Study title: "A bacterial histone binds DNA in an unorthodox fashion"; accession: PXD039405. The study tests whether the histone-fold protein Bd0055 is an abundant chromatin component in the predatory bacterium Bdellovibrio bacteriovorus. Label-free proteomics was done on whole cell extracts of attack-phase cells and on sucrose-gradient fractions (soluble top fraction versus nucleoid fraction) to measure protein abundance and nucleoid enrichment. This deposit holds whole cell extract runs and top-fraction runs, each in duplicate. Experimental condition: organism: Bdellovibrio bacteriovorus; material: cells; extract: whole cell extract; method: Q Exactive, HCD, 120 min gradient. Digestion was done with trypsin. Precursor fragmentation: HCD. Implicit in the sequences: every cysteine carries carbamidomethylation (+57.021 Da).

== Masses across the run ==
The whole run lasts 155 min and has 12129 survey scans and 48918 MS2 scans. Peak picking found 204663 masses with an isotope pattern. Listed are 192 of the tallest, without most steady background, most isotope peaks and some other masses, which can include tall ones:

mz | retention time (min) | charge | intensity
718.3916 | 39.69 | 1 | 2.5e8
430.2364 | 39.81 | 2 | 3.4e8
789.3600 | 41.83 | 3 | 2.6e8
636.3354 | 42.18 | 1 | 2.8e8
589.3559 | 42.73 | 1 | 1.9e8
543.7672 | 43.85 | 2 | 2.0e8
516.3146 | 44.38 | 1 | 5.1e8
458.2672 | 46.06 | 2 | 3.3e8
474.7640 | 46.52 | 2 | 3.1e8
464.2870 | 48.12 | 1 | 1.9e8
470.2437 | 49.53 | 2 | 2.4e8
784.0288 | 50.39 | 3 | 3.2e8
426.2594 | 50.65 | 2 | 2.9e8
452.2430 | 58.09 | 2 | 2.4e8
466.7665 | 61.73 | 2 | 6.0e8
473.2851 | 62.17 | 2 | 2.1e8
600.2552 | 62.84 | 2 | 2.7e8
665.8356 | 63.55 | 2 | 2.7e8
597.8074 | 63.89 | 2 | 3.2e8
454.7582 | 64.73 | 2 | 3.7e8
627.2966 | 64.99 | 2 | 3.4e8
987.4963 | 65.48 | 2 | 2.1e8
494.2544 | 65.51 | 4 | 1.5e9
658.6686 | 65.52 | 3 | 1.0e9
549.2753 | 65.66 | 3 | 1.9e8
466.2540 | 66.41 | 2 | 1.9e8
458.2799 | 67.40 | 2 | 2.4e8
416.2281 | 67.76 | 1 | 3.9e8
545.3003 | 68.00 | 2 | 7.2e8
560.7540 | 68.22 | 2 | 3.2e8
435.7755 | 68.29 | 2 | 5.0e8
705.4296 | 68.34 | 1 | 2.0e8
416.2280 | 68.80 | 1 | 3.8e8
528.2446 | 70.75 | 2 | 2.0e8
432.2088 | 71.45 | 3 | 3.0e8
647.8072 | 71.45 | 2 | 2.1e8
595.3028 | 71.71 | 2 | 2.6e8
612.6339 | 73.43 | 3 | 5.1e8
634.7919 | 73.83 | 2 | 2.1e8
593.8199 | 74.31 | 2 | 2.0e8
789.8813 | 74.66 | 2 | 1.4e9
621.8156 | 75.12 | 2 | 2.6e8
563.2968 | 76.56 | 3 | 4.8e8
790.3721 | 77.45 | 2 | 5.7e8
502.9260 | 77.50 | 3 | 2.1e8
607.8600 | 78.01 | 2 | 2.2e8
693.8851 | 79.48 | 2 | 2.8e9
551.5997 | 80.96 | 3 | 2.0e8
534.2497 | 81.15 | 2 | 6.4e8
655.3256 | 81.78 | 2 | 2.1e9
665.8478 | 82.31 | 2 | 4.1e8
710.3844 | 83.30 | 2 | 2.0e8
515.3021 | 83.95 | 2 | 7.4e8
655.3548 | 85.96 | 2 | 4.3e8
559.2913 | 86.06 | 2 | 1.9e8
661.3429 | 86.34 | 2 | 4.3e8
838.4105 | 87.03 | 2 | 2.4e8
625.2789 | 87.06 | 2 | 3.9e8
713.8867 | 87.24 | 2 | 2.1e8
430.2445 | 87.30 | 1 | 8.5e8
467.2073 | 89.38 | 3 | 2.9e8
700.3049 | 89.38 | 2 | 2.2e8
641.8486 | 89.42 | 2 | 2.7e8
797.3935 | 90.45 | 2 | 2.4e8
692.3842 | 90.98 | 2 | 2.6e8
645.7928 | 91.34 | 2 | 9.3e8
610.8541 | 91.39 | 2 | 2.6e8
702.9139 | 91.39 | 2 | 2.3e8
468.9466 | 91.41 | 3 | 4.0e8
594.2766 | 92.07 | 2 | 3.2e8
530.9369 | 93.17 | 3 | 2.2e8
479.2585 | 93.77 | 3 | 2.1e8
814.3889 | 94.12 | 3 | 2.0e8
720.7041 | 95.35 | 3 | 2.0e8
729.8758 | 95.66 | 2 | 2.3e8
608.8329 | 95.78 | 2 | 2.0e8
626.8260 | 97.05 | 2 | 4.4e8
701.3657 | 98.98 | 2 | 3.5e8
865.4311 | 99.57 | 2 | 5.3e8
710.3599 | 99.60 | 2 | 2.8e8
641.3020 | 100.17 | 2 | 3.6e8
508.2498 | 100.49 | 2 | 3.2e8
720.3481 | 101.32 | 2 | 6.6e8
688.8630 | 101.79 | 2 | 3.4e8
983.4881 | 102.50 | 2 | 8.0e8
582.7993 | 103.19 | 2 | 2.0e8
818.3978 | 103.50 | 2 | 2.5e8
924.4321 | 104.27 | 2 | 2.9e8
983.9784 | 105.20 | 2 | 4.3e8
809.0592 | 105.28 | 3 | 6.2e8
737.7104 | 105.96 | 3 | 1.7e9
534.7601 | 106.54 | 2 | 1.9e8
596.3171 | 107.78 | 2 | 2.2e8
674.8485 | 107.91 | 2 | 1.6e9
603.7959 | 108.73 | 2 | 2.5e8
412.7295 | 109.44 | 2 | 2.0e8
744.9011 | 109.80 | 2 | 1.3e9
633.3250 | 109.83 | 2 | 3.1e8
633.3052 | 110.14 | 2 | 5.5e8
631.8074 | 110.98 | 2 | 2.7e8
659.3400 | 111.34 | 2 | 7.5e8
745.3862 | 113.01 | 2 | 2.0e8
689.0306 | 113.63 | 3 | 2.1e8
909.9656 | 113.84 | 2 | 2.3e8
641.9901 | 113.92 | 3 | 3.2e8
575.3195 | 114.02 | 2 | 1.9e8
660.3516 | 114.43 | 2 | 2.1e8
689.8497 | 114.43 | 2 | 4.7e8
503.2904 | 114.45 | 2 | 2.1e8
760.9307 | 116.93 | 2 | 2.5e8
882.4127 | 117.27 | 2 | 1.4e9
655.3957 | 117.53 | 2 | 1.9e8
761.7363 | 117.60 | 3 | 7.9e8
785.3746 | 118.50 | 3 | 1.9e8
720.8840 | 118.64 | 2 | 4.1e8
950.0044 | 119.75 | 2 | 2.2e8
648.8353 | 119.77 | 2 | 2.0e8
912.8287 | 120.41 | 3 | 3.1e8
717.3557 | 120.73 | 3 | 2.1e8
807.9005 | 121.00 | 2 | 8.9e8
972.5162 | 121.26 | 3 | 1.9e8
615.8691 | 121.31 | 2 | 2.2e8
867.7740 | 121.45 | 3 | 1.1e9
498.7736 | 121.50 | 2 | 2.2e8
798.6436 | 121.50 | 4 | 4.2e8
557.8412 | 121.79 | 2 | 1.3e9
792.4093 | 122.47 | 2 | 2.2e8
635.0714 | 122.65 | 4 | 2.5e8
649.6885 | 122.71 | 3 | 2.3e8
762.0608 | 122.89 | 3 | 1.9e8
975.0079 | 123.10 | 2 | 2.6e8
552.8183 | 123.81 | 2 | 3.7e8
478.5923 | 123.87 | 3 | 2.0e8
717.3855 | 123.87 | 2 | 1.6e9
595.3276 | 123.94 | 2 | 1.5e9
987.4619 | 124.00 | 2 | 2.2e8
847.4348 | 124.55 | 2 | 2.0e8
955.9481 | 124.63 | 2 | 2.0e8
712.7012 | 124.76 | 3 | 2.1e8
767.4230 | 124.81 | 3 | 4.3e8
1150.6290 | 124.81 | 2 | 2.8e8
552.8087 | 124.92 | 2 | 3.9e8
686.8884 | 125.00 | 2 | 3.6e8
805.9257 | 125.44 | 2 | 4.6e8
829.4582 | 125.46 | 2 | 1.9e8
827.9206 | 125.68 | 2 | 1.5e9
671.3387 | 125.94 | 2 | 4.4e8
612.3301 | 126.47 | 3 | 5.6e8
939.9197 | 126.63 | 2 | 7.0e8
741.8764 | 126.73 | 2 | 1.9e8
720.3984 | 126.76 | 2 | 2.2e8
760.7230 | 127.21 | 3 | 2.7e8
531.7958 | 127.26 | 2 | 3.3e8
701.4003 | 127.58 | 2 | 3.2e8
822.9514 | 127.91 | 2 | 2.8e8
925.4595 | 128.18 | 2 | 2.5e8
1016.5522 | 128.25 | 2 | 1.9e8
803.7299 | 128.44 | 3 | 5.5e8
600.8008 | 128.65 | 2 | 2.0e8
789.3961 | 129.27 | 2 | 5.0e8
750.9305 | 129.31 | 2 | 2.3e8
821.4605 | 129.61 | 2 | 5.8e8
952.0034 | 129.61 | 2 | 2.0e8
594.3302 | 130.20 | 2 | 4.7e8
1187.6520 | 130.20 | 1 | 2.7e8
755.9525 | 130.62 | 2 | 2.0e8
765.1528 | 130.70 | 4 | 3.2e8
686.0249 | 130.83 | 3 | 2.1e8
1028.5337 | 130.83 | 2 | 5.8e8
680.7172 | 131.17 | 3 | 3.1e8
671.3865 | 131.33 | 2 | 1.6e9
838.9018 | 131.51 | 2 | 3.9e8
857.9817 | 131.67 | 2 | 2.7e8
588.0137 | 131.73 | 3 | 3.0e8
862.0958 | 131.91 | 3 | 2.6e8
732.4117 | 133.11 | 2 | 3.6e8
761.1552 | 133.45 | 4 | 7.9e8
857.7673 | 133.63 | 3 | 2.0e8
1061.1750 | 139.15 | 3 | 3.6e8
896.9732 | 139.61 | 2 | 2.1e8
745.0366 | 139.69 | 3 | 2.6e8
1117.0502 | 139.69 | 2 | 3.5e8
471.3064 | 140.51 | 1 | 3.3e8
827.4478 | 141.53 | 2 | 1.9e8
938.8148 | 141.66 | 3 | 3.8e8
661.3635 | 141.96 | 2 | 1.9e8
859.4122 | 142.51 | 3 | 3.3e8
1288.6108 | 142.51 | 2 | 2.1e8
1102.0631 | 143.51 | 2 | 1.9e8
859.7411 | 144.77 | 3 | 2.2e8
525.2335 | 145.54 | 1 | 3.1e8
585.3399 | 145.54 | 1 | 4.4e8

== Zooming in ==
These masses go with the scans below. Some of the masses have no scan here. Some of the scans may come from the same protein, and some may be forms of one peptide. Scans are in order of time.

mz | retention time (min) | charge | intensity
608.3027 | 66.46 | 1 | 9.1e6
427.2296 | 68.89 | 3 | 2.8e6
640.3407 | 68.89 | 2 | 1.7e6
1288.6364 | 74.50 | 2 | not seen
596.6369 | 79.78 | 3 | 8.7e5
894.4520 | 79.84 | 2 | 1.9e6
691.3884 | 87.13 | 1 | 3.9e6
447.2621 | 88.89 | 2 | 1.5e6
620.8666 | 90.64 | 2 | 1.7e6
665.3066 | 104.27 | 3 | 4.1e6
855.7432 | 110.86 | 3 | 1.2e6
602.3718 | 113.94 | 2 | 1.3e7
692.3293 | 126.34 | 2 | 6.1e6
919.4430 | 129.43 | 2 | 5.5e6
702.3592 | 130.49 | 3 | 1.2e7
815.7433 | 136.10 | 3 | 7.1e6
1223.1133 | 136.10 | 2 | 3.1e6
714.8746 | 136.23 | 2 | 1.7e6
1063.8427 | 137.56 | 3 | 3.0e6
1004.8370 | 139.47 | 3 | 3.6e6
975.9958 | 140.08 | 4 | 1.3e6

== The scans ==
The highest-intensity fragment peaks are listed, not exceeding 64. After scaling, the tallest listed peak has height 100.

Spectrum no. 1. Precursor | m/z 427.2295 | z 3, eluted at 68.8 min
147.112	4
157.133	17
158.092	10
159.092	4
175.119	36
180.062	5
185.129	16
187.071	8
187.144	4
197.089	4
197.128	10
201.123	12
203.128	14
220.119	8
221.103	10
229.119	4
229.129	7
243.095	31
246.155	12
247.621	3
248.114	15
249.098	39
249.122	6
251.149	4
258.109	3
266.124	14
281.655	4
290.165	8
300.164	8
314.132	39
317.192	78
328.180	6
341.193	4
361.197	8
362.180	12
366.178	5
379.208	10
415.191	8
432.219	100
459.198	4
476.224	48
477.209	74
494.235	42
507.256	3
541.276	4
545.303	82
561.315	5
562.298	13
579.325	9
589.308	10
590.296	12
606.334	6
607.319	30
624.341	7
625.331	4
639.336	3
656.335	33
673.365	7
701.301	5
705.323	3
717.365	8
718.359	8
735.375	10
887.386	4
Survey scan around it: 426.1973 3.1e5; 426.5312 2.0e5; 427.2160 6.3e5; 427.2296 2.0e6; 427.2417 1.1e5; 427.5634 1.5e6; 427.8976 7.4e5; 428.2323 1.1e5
Fragment ions:
* 175.119 = y1 +R
* 246.155 = y2 +A
* 317.192 = y3 +A
* 432.219 = y4 +D
* 545.303 = y5 +L
* 673.365 = y6 +Q
* 266.124 = b2 +QH
* 379.208 = b3 +L
* 494.235 = b4 +D
* 247.621 = b4++
* 607.319 = b5 +I
* 735.375 = b6 +Q
* 158.092 = y1-NH3
* 229.129 = y2-NH3
* 300.164 = y3-NH3
* 415.191 = y4-NH3
* 656.335 = y6-NH3
* 328.180 = y6-H2O++
* 248.114 = b2-H2O
* 249.098 = b2-NH3
* 361.197 = b3-H2O
* 362.180 = b3-NH3
* 476.224 = b4-H2O
* 477.209 = b4-NH3
* 589.308 = b5-H2O
* 590.296 = b5-NH3
* 717.365 = b6-H2O
* 579.325 = a5
* 187.071 = DA internal
* 201.123 = LD-CO internal
* 229.119 = LD internal
* 251.149 = HL internal
* 258.109 = DAA internal
* 366.178 = HLD internal
Best hit: QHLDIQLDAAR
P(correct): 99%
Other contenders: n/a
From: Lipid-A-disaccharide synthase (lpxB, Q6MMX5)

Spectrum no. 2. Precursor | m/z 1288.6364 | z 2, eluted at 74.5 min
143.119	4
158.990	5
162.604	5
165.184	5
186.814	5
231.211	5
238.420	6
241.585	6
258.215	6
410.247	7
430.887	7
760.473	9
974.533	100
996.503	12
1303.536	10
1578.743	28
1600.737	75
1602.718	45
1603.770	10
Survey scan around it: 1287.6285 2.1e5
Fragment ions: -
Best hit: unknown

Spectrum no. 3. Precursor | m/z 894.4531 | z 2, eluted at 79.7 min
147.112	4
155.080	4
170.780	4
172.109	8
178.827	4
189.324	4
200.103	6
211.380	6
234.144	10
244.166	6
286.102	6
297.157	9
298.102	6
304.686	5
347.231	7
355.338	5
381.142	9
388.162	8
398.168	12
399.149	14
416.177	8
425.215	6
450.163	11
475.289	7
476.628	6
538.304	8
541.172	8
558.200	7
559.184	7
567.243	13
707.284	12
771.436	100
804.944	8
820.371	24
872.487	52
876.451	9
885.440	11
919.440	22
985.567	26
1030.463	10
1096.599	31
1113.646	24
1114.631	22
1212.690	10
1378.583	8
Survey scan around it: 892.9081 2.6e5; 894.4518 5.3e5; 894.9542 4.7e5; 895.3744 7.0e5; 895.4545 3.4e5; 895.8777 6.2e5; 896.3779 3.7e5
Fragment ions:
* 147.112 = y1 +K
* 234.144 = y2 +S
* 347.231 = y3 +L
* 475.289 = y4 +Q
* 771.436 = y7 +PAQ
* 872.487 = y8 +T
* 985.567 = y9 +L
* 1113.646 = y10 +Q
* 1212.690 = y11 +V
* 200.103 = b2 +QA
* 416.177 = b4 +DT
* 1096.599 = y10-NH3
* 298.102 = b3-NH3
* 398.168 = b4-H2O
* 399.149 = b4-NH3
* 558.200 = b5-H2O
* 559.184 = b5-NH3
* 172.109 = a2
* 885.440 = p-H2O++
* 297.157 = PAQ internal
* 388.162 = CVQ internal
* 425.215 = PAQQ internal
Best hit: QADTCVQLTPAQQLSK
P(correct): 99%
Other contenders: n/a
From: Uncharacterized protein (Bd0874, Q6MPI0)

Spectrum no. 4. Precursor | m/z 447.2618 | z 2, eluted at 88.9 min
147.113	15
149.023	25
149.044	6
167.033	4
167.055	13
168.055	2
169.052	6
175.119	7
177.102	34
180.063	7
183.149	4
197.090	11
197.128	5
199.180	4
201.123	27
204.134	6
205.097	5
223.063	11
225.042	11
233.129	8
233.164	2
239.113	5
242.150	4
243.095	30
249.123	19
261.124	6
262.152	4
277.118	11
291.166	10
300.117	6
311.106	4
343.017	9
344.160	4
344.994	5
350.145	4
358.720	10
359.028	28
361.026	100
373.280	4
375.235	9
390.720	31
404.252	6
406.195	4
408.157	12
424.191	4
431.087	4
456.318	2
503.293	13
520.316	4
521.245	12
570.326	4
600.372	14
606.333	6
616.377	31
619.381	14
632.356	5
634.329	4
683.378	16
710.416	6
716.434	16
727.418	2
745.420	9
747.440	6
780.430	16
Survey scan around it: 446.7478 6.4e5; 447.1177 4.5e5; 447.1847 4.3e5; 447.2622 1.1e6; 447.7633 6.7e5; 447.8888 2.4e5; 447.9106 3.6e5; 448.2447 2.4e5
Fragment ions:
* 147.113 = y1 +K
* 373.280 = y3 +LL
* 520.316 = y4 +M(ox)
* 683.378 = y5 +Y
* 780.430 = y6 +P
* 390.720 = y6++
* 521.245 = b4
* 634.329 = b5 +L
* 456.318 = y4-CH4SO
* 503.293 = y4-NH3
* 619.381 = y5-CH4SO
* 716.434 = y6-CH4SO
* 358.720 = y6-CH4SO++
* 570.326 = b5-CH4SO
* 183.149 = a2
* 606.333 = a5
Best hit: LPYM(ox)LLK
P(correct): 99%
Other contenders: n/a
From: Lipid-A-disaccharide synthase (lpxB, Q6MMX5)

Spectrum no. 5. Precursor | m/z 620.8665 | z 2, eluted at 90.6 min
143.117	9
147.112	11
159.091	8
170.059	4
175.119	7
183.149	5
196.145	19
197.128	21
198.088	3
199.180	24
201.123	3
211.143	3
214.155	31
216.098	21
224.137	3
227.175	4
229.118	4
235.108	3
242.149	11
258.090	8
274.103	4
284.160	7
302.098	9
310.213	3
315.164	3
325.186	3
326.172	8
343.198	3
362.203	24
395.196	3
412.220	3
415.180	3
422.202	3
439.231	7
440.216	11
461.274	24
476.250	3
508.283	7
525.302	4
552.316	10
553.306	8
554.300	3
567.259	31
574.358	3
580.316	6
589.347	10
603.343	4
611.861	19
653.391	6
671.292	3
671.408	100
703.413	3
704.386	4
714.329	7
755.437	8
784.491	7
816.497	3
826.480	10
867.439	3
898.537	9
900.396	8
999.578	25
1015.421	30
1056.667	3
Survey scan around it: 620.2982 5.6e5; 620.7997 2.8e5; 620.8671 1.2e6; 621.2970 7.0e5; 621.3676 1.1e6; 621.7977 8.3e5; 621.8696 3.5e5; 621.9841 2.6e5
Fragment ions:
* 147.112 = y1 +K
* 362.203 = y4 +GGT
* 461.274 = y5 +V
* 574.358 = y6 +I
* 671.408 = y7 +P
* 784.491 = y8 +I
* 898.537 = y9 +N
* 999.578 = y10 +T
* 242.149 = b2 +QI
* 343.198 = b3 +T
* 653.391 = y7-H2O
* 224.137 = b2-H2O
* 325.186 = b3-H2O
* 326.172 = b3-NH3
* 439.231 = b4-H2O
* 440.216 = b4-NH3
* 552.316 = b5-H2O
* 553.306 = b5-NH3
* 214.155 = a2
* 611.861 = p-H2O++
* 183.149 = IP-CO internal
* 198.088 = TN-H2O internal
* 211.143 = IP internal
* 216.098 = TN internal
* 310.213 = PIV internal
* 315.164 = VGGT internal
* 525.302 = PIVGGT internal
Best hit: QITNIPIVGGTK
P(correct): 99%
Other contenders: n/a
From: ABC-type Fe3+-siderophores transport systems (fecB, Q6MKK3)

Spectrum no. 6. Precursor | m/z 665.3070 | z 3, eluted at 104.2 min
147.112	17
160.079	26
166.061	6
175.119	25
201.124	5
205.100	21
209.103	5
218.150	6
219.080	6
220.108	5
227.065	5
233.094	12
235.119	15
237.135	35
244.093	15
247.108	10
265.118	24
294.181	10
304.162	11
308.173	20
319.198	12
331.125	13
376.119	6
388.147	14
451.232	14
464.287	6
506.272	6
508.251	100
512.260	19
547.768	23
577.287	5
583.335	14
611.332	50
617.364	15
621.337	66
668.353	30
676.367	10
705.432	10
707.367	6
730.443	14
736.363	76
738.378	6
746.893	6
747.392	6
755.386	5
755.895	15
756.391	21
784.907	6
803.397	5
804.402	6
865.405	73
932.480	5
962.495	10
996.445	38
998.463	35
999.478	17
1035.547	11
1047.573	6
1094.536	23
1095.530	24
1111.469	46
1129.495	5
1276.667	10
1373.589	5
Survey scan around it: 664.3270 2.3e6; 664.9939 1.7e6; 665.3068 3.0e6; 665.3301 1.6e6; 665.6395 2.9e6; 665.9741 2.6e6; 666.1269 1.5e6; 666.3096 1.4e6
Fragment ions:
* 175.119 = y1 +R
* 304.162 = y2 +E
* 451.232 = y3 +F
* 508.251 = y4 +G
* 621.337 = y5 +I
* 736.363 = y6 +D
* 865.405 = y7 +E
* 996.445 = y8 +M
* 1111.469 = y9 +D
* 237.135 = b2 +VH
* 308.173 = b3 +A
* 512.260 = b5 +FG
* 611.332 = b6 +V
* 668.353 = b7 +G
* 755.386 = b8 +S
* 998.463 = b10 +QD
* 1373.589 = b13 +MED
* 583.335 = a6
* 209.103 = HA internal
* 244.093 = QD internal
* 331.125 = SQD internal
* 376.119 = DME internal
* 388.147 = GSQD internal
Best hit: VHAFGVGSQDMEDIGFER
P(correct): 99%
Other contenders: n/a
From: Lipid-A-disaccharide synthase (lpxB, Q6MMX5)

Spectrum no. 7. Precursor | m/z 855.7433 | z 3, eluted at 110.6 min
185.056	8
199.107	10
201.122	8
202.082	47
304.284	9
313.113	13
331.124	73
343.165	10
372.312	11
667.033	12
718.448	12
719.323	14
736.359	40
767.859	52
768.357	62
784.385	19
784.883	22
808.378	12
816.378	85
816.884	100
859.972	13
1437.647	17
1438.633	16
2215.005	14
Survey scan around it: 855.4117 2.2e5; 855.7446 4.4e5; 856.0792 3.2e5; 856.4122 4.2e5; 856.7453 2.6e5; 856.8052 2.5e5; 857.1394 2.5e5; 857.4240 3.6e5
Fragment ions: -
Best hit: no peptide assigned

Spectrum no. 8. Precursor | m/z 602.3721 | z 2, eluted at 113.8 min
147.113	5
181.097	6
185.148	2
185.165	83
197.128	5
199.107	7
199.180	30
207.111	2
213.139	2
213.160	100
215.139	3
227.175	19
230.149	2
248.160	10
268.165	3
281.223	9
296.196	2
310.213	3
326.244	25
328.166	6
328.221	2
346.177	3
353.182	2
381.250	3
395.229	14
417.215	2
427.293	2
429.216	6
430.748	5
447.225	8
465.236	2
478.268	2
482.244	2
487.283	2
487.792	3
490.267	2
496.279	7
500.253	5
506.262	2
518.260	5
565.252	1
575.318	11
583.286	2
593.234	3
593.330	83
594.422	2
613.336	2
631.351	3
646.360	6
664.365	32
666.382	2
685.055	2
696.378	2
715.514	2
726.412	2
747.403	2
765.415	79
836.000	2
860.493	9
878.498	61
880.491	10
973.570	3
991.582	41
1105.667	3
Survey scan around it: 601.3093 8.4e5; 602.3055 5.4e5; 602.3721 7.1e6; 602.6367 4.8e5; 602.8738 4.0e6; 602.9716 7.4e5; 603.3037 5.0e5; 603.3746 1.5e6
Fragment ions:
* 147.113 = y1 +K
* 248.160 = y2 +T
* 395.229 = y3 +F
* 496.279 = y4 +T
* 593.330 = y5 +P
* 664.365 = y6 +A
* 765.415 = y7 +T
* 878.498 = y8 +L
* 991.582 = y9 +I
* 213.160 = b2 +VL
* 326.244 = b3 +I
* 230.149 = y2-H2O
* 478.268 = y4-H2O
* 575.318 = y5-H2O
* 646.360 = y6-H2O
* 747.403 = y7-H2O
* 860.493 = y8-H2O
* 430.748 = y8-H2O++
* 973.570 = y9-H2O
* 185.165 = a2
* 181.097 = PT-H2O internal
* 197.128 = LT-H2O internal
* 199.107 = PT internal
* 199.180 = LI-CO internal
* 215.139 = LT internal
* 227.175 = LI internal
* 310.213 = ILT-H2O internal
* 328.166 = PTF-H2O internal
* 328.221 = ILT internal
* 346.177 = PTF internal
* 417.215 = APTF internal
* 447.225 = PTFT internal
Best hit: VLILTAPTFTK
P(correct): 99%
Other contenders: n/a
From: Lipid-A-disaccharide synthase (lpxB, Q6MMX5)

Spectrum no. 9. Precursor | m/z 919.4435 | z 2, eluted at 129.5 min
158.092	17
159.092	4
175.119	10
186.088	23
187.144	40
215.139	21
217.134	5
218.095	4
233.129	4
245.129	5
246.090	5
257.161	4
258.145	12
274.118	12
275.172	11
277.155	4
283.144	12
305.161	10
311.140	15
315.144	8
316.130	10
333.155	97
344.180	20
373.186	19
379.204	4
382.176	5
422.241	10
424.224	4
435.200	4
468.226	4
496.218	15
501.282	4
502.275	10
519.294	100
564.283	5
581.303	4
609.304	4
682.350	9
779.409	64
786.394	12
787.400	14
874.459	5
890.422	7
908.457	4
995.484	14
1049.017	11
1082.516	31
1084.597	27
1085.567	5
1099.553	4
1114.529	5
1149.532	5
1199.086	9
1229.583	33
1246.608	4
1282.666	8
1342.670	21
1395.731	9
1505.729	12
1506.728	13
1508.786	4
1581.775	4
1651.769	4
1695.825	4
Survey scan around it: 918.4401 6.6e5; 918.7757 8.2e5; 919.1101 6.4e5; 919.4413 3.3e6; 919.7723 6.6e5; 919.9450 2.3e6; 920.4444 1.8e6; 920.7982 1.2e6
Fragment ions:
* 275.172 = y2 +QK
* 422.241 = y3 +F
* 519.294 = y4 +P
* 682.350 = y5 +Y
* 779.409 = y6 +P
* 908.457 = y7 +E
* 995.484 = y8 +S
* 1082.516 = y9 +S
* 1229.583 = y10 +F
* 1342.670 = y11 +L
* 1505.729 = y12 +Y
* 186.088 = b2 +NA
* 333.155 = b3 +F
* 496.218 = b4 +Y
* 609.304 = b5 +L
* 257.161 = y2-H2O
* 258.145 = y2-NH3
* 501.282 = y4-H2O
* 315.144 = b3-H2O
* 316.130 = b3-NH3
* 158.092 = a2
* 305.161 = a3
* 468.226 = a4
* 217.134 = PF-CO internal
* 245.129 = PF internal
* 277.155 = YL internal
* 283.144 = FY-CO internal
* 311.140 = FY internal
* 373.186 = PFQ internal
* 382.176 = AFY internal
* 424.224 = FYL internal
* 1506.728 = y12 M+1
Best hit: NAFYLFSSEPYPFQK
P(correct): 99%
Other contenders: n/a
From: ABC-type Fe3+-siderophores transport systems (fecB, Q6MKK3)

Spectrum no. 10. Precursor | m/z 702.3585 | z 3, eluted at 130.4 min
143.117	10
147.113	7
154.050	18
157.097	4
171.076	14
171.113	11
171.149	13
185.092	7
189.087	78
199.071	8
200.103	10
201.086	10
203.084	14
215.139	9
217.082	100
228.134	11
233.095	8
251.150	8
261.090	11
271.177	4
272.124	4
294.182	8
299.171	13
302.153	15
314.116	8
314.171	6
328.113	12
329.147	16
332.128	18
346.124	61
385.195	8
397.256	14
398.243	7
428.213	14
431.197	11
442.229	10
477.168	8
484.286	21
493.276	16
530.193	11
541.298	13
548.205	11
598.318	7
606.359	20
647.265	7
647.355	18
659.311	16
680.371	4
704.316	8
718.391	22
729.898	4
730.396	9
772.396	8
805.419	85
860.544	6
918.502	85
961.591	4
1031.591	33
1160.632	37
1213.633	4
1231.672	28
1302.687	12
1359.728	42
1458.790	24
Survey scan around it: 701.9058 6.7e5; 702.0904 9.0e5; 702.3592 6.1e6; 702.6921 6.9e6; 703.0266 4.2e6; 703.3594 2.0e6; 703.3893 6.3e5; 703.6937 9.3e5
Fragment ions:
* 147.113 = y1 +K
* 397.256 = y3 +HL
* 484.286 = y4 +S
* 647.355 = y5 +Y
* 718.391 = y6 +A
* 805.419 = y7 +S
* 918.502 = y8 +I
* 1031.591 = y9 +I
* 1160.632 = y10 +E
* 1231.672 = y11 +A
* 1302.687 = y12 +A
* 1359.728 = y13 +G
* 680.371 = y13++
* 1458.790 = y14 +V
* 729.898 = y14++
* 217.082 = b2 +SE
* 346.124 = b3 +E
* 477.168 = b4 +M
* 548.205 = b5 +A
* 647.265 = b6 +V
* 199.071 = b2-H2O
* 328.113 = b3-H2O
* 530.193 = b5-H2O
* 189.087 = a2
* 143.117 = AV-CO internal
* 157.097 = VG internal
* 171.113 = AV internal
* 200.103 = GAA internal
* 201.086 = AE internal
* 203.084 = MA internal
* 228.134 = VGA internal
* 233.095 = EM-CO internal
* 251.150 = HL internal
* 261.090 = EM internal
* 272.124 = AAE internal
* 299.171 = VGAA internal
* 302.153 = MAV internal
* 314.116 = EMA-H2O internal
* 314.171 = AEI internal
* 329.147 = GAAE internal
* 332.128 = EMA internal
* 431.197 = EMAV internal
Best hit: SEEMAVVGAAEIISAYSHLK
P(correct): 99%
Other contenders: n/a
From: Lipid-A-disaccharide synthase (lpxB, Q6MMX5)

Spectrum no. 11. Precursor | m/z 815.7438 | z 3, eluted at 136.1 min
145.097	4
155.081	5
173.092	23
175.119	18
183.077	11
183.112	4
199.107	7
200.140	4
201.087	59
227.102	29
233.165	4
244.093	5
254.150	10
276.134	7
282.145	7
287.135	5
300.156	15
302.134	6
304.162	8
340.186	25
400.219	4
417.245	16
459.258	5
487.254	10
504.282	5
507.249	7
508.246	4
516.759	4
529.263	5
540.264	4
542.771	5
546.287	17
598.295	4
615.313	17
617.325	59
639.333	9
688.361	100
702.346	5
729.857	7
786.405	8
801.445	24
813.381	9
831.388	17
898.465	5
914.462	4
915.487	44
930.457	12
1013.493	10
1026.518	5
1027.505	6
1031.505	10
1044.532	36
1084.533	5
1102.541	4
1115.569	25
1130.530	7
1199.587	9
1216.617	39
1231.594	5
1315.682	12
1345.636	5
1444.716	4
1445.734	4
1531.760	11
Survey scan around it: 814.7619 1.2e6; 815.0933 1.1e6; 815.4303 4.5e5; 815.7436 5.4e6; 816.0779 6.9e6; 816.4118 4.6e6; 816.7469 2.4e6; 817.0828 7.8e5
Fragment ions:
* 175.119 = y1 +R
* 304.162 = y2 +E
* 417.245 = y3 +L
* 546.287 = y4 +E
* 617.325 = y5 +A
* 688.361 = y6 +A
* 801.445 = y7 +L
* 915.487 = y8 +N
* 1044.532 = y9 +E
* 1115.569 = y10 +A
* 1216.617 = y11 +T
* 1315.682 = y12 +V
* 1444.716 = y13 +E
* 1531.760 = y14 +S
* 201.087 = b2 +EA
* 300.156 = b3 +V
* 639.333 = b6 +PEL
* 786.405 = b7 +F
* 914.462 = b8 +Q
* 1130.530 = b10 +SE
* 287.135 = y2-NH3
* 400.219 = y3-NH3
* 529.263 = y4-NH3
* 898.465 = y8-NH3
* 1026.518 = y9-H2O
* 1027.505 = y9-NH3
* 1199.587 = y11-NH3
* 183.077 = b2-H2O
* 282.145 = b3-H2O
* 173.092 = a2
* 1102.541 = a10
* 199.107 = PE-CO internal
* 227.102 = PE internal
* 244.093 = EN internal
* 276.134 = FQ internal
* 302.134 = TAE internal
* 340.186 = PEL internal
* 487.254 = PELF internal
* 615.313 = PELFQ internal
* 702.346 = PELFQS internal
Best hit: EAVPELFQSEVTAENLAAELER
P(correct): 99%
Other contenders: n/a
From: Lipid-A-disaccharide synthase (lpxB, Q6MMX5)

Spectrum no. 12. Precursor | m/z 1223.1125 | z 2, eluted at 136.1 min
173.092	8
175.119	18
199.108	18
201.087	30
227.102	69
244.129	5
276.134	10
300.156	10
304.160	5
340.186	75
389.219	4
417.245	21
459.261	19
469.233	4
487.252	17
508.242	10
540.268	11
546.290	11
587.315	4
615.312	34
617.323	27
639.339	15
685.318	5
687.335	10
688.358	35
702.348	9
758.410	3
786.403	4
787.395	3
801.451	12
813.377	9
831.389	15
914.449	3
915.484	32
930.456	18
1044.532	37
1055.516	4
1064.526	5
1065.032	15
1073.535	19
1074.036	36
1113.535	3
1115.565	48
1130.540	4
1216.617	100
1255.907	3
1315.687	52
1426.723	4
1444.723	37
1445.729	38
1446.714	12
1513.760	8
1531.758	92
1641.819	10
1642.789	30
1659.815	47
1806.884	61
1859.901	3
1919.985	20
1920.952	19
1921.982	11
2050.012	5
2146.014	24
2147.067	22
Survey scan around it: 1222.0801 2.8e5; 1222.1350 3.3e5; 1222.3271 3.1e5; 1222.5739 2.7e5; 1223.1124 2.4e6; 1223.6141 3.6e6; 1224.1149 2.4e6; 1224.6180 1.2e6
The same neutral mass as scan 11, in a different charge state and at about the same time. Recurring here: that scan's y7, y8, y9, y10, y11, y12, y13 and y14.
Fragment ions:
* 175.119 = y1 +R
* 304.160 = y2 +E
* 417.245 = y3 +L
* 546.290 = y4 +E
* 617.323 = y5 +A
* 688.358 = y6 +A
* 801.451 = y7 +L
* 915.484 = y8 +N
* 1044.532 = y9 +E
* 1115.565 = y10 +A
* 1216.617 = y11 +T
* 1315.687 = y12 +V
* 1444.723 = y13 +E
* 1531.758 = y14 +S
* 1659.815 = y15 +Q
* 1806.884 = y16 +F
* 1919.985 = y17 +L
* 1073.535 = y19++ +PE
* 201.087 = b2 +EA
* 300.156 = b3 +V
* 639.339 = b6 +PEL
* 786.403 = b7 +F
* 914.449 = b8 +Q
* 1130.540 = b10 +SE
* 1426.723 = y13-H2O
* 1513.760 = y14-H2O
* 1641.819 = y15-H2O
* 1642.789 = y15-NH3
* 1064.526 = y19-H2O++
* 1065.032 = y19-NH3++
* 508.242 = b5-H2O
* 173.092 = a2
* 758.410 = a7
* 199.108 = PE-CO internal
* 227.102 = PE internal
* 276.134 = FQ internal
* 340.186 = PEL internal
* 389.219 = LFQ internal
* 487.252 = PELF internal
* 615.312 = PELFQ internal
* 702.348 = PELFQS internal
* 1074.036 = y19++ M+1
* 1445.729 = y13 M+1
Best hit: EAVPELFQSEVTAENLAAELER
P(correct): 99%
Other contenders: n/a
From: Lipid-A-disaccharide synthase (lpxB, Q6MMX5)

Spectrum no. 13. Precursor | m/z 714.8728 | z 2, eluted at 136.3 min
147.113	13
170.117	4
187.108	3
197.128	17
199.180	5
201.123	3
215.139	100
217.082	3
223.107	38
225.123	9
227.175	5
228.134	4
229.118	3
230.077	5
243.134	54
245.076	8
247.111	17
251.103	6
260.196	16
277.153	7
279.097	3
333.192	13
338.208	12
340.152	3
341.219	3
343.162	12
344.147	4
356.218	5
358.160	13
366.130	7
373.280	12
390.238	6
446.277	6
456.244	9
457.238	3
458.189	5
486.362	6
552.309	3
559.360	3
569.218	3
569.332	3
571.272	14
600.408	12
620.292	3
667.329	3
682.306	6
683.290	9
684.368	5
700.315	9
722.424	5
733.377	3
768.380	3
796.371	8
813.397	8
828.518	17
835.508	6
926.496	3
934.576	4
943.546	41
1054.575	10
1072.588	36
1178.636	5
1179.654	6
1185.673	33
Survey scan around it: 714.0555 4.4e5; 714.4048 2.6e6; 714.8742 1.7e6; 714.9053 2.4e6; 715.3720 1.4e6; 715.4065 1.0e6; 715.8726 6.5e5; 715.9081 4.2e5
Fragment ions:
* 147.113 = y1 +K
* 333.192 = y2 +W
* 446.277 = y3 +I
* 559.360 = y4 +L
* 722.424 = y5 +Y
* 835.508 = y6 +L
* 934.576 = y7 +V
* 1178.636 = y9 +DE
* 251.103 = b2 +SY
* 366.130 = b3 +D
* 223.107 = a2
Best hit: SYDEVLYLIWK
P(correct): 90%
Other contenders: n/a
From: ABC-type Fe3+-siderophores transport systems (fecB, Q6MKK3)
Probably mixed in: EILEDLDNLILK (2+, m/z 714.40): b2 243.134, y2 260.196, b3 356.218, y3 373.280, y4 486.362, y5 600.408, y7 828.518, y8 943.546, y9 1072.588, y10 1185.673

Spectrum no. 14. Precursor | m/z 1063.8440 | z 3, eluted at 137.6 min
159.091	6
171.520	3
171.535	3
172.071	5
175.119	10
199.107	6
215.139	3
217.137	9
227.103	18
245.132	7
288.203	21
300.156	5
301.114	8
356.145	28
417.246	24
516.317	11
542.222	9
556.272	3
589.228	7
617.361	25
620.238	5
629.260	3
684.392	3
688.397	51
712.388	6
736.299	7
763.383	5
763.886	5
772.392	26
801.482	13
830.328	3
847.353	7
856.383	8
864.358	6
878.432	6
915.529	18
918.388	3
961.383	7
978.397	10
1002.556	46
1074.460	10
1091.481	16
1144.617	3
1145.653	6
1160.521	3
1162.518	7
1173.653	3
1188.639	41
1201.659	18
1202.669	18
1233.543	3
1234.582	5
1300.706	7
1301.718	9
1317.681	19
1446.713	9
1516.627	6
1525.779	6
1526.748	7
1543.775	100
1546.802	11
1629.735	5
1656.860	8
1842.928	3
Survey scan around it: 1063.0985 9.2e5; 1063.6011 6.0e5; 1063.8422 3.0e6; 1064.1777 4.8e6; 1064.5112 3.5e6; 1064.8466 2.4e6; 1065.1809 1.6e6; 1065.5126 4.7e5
Fragment ions:
* 175.119 = y1 +R
* 288.203 = y2 +L
* 417.246 = y3 +E
* 516.317 = y4 +V
* 617.361 = y5 +T
* 688.397 = y6 +A
* 801.482 = y7 +I
* 915.529 = y8 +N
* 1002.556 = y9 +S
* 1188.639 = y10 +W
* 1317.681 = y11 +E
* 1446.713 = y12 +E
* 1543.775 = y13 +P
* 772.392 = y13++
* 1656.860 = y14 +L
* 1842.928 = y16 +GE
* 245.132 = b2 +MI
* 589.228 = b5 +NDD
* 736.299 = b6 +F
* 864.358 = b7 +Q
* 978.397 = b8 +N
* 1091.481 = b9 +L
* 1162.518 = b10 +A
* 1526.748 = y13-NH3
* 763.383 = y13-H2O++
* 1074.460 = b9-NH3
* 1516.627 = b14-NH3
* 1629.735 = b15-NH3
* 217.137 = a2
* 172.071 = NG internal
* 199.107 = PE-CO internal
* 227.103 = PE internal
* 300.156 = GEL internal
* 301.114 = NGE internal
* 356.145 = PEE internal
* 542.222 = PEEW internal
* 629.260 = PEEWS internal
* 159.091 = imm(W)
* 763.886 = y13-H2O++ M+1
Best hit: MINDDFQNLAANGELPEEWSNIATVELR
P(correct): 99%
Other contenders: n/a
From: Uncharacterized protein (Bd0874, Q6MPI0)

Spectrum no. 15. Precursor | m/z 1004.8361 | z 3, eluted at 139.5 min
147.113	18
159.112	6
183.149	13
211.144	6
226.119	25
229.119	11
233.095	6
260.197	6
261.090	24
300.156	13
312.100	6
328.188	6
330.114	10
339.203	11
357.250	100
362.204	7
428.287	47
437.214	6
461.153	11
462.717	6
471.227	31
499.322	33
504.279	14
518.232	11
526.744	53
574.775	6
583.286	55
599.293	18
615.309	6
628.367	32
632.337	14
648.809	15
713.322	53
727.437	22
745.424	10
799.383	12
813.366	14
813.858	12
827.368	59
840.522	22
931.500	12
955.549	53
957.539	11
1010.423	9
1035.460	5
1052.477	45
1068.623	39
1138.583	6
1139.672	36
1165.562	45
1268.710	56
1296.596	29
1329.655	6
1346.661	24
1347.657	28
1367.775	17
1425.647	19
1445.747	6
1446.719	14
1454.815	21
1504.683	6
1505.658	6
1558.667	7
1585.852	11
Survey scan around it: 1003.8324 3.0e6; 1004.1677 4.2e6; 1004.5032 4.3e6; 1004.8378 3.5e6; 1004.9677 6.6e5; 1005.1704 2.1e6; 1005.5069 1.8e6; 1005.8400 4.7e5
Fragment ions:
* 147.113 = y1 +K
* 260.197 = y2 +L
* 357.250 = y3 +P
* 428.287 = y4 +A
* 499.322 = y5 +A
* 628.367 = y6 +E
* 727.437 = y7 +V
* 840.522 = y8 +L
* 955.549 = y9 +D
* 1068.623 = y10 +L
* 1139.672 = y11 +A
* 1268.710 = y12 +E
* 1367.775 = y13 +V
* 1454.815 = y14 +S
* 1585.852 = y15 +M
* 300.156 = b3 +LGE
* 437.214 = b4 +H
* 713.322 = b6 +FE
* 827.368 = b7 +N
* 462.717 = b8++ +P
* 1052.477 = b9 +Q
* 526.744 = b9++
* 1165.562 = b10 +L
* 583.286 = b10++
* 1296.596 = b11 +M
* 648.809 = b11++
* 1425.647 = b12 +E
* 1347.657 = y24-NH3++
* 1035.460 = b9-NH3
* 518.232 = b9-NH3++
* 574.775 = b10-NH3++
* 813.366 = b14-H2O++
* 813.858 = b14-NH3++
* 183.149 = PL-CO internal
* 211.144 = PL internal
* 226.119 = PQ internal
* 229.119 = VE internal
* 233.095 = ME-CO internal
* 261.090 = ME internal
* 328.188 = DLV internal
* 339.203 = PQL internal
Best hit: LGEHFENPQLMEMSVEALDLVEAAPLK picked at isotope +2
P(correct): 99%
Other contenders: n/a
From: ABC-type Fe3+-siderophores transport systems (fecB, Q6MKK3)

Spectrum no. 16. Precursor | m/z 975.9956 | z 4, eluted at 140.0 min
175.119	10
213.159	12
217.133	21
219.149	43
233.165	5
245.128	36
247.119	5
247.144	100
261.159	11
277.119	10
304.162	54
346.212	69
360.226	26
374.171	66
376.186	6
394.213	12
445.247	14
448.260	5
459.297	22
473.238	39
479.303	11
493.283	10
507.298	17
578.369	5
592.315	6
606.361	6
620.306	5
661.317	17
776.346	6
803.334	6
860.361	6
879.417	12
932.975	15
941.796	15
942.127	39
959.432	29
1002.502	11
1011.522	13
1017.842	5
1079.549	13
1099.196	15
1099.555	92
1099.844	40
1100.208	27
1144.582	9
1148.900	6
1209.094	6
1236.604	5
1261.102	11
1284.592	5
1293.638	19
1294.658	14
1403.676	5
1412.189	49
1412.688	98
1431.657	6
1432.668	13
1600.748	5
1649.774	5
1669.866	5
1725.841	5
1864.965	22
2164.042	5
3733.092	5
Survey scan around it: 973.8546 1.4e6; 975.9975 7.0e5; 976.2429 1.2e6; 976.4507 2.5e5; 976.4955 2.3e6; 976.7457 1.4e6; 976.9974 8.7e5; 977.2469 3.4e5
Fragment ions:
* 175.119 = y1 +R
* 304.162 = y2 +E
* 661.317 = y5 +ELD
* 776.346 = y6 +D
* 1002.502 = y8 +LL
* 1099.555 = y9 +P
* 1236.604 = y10 +H
* 1293.638 = y11 +G
* 1864.965 = y16
* 932.975 = y16++
* 1079.549 = y19++ +HGV
* 1412.189 = y24++
* 941.796 = y24+++
* 1017.842 = y26+++ +EV
* 1099.196 = y28+++ +PF
* 247.144 = b2 +VF
* 346.212 = b3 +V
* 459.297 = b4 +L
* 606.361 = b5 +F
* 1403.676 = y24-NH3++
* 1725.841 = b14-H2O
* 219.149 = a2
* 578.369 = a5
* 213.159 = VL internal
* 217.133 = FP-CO internal
* 233.165 = LF-CO internal
* 245.128 = FP internal
* 261.159 = LF internal
* 277.119 = FE internal
* 360.226 = FVL internal
* 374.171 = PFE internal
* 376.186 = FEV internal
* 473.238 = PFEV internal
* 507.298 = FVLF internal
* 803.334 = PFYEEH internal
* 942.127 = y24+++ M+1
* 1412.688 = y24++ M+1
Best hit: VFVLFPFEVPFYEEHGVPVEFVGHPLLDELDER
P(correct): 99%
Other contenders: n/a
From: Lipid-A-disaccharide synthase (lpxB, Q6MMX5)

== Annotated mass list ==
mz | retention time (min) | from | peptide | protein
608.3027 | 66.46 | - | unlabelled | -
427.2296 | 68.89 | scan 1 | QHLDIQLDAAR | lpxB
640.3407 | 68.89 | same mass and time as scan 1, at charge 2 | QHLDIQLDAAR | lpxB
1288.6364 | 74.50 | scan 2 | unlabelled | -
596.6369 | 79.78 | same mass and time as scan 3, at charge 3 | QADTCVQLTPAQQLSK | Uncharacterized protein (Q6MPI0)
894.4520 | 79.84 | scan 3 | QADTCVQLTPAQQLSK | Uncharacterized protein (Q6MPI0)
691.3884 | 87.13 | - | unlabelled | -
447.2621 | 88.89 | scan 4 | LPYM(ox)LLK | lpxB
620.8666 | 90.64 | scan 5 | QITNIPIVGGTK | fecB
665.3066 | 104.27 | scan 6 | VHAFGVGSQDMEDIGFER | lpxB
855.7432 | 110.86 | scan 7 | unlabelled | -
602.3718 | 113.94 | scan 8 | VLILTAPTFTK | lpxB
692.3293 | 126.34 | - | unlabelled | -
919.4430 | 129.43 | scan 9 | NAFYLFSSEPYPFQK | fecB
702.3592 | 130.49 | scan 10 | SEEMAVVGAAEIISAYSHLK | lpxB
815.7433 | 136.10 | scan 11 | EAVPELFQSEVTAENLAAELER | lpxB
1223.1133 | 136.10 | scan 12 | EAVPELFQSEVTAENLAAELER | lpxB
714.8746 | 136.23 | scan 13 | SYDEVLYLIWK | fecB
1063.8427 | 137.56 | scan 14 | MINDDFQNLAANGELPEEWSNIATVELR | Uncharacterized protein (Q6MPI0)
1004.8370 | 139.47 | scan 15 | LGEHFENPQLMEMSVEALDLVEAAPLK picked at isotope +2 | fecB
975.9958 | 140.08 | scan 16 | VFVLFPFEVPFYEEHGVPVEFVGHPLLDELDER | lpxB

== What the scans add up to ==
- Scans 1, 4, 6, 8, 10, 11, 12 and 16: 7 peptides of Lipid-A-disaccharide synthase (lpxB, Q6MMX5). These scans cover residues 31-48, 52-71, 138-170, 207-217, 228-238, 250-256 and 321-342 of its 382 residues.
- Scans 3 and 14: 2 peptides of Uncharacterized protein (Bd0874, Q6MPI0). These scans cover residues 101-144 of its 247 residues.
- Scans 5, 9, 13 and 15: 4 peptides of ABC-type Fe3+-siderophores transport systems (fecB, Q6MKK3). These scans cover residues 55-66, 118-144, 163-173 and 215-229 of its 267 residues.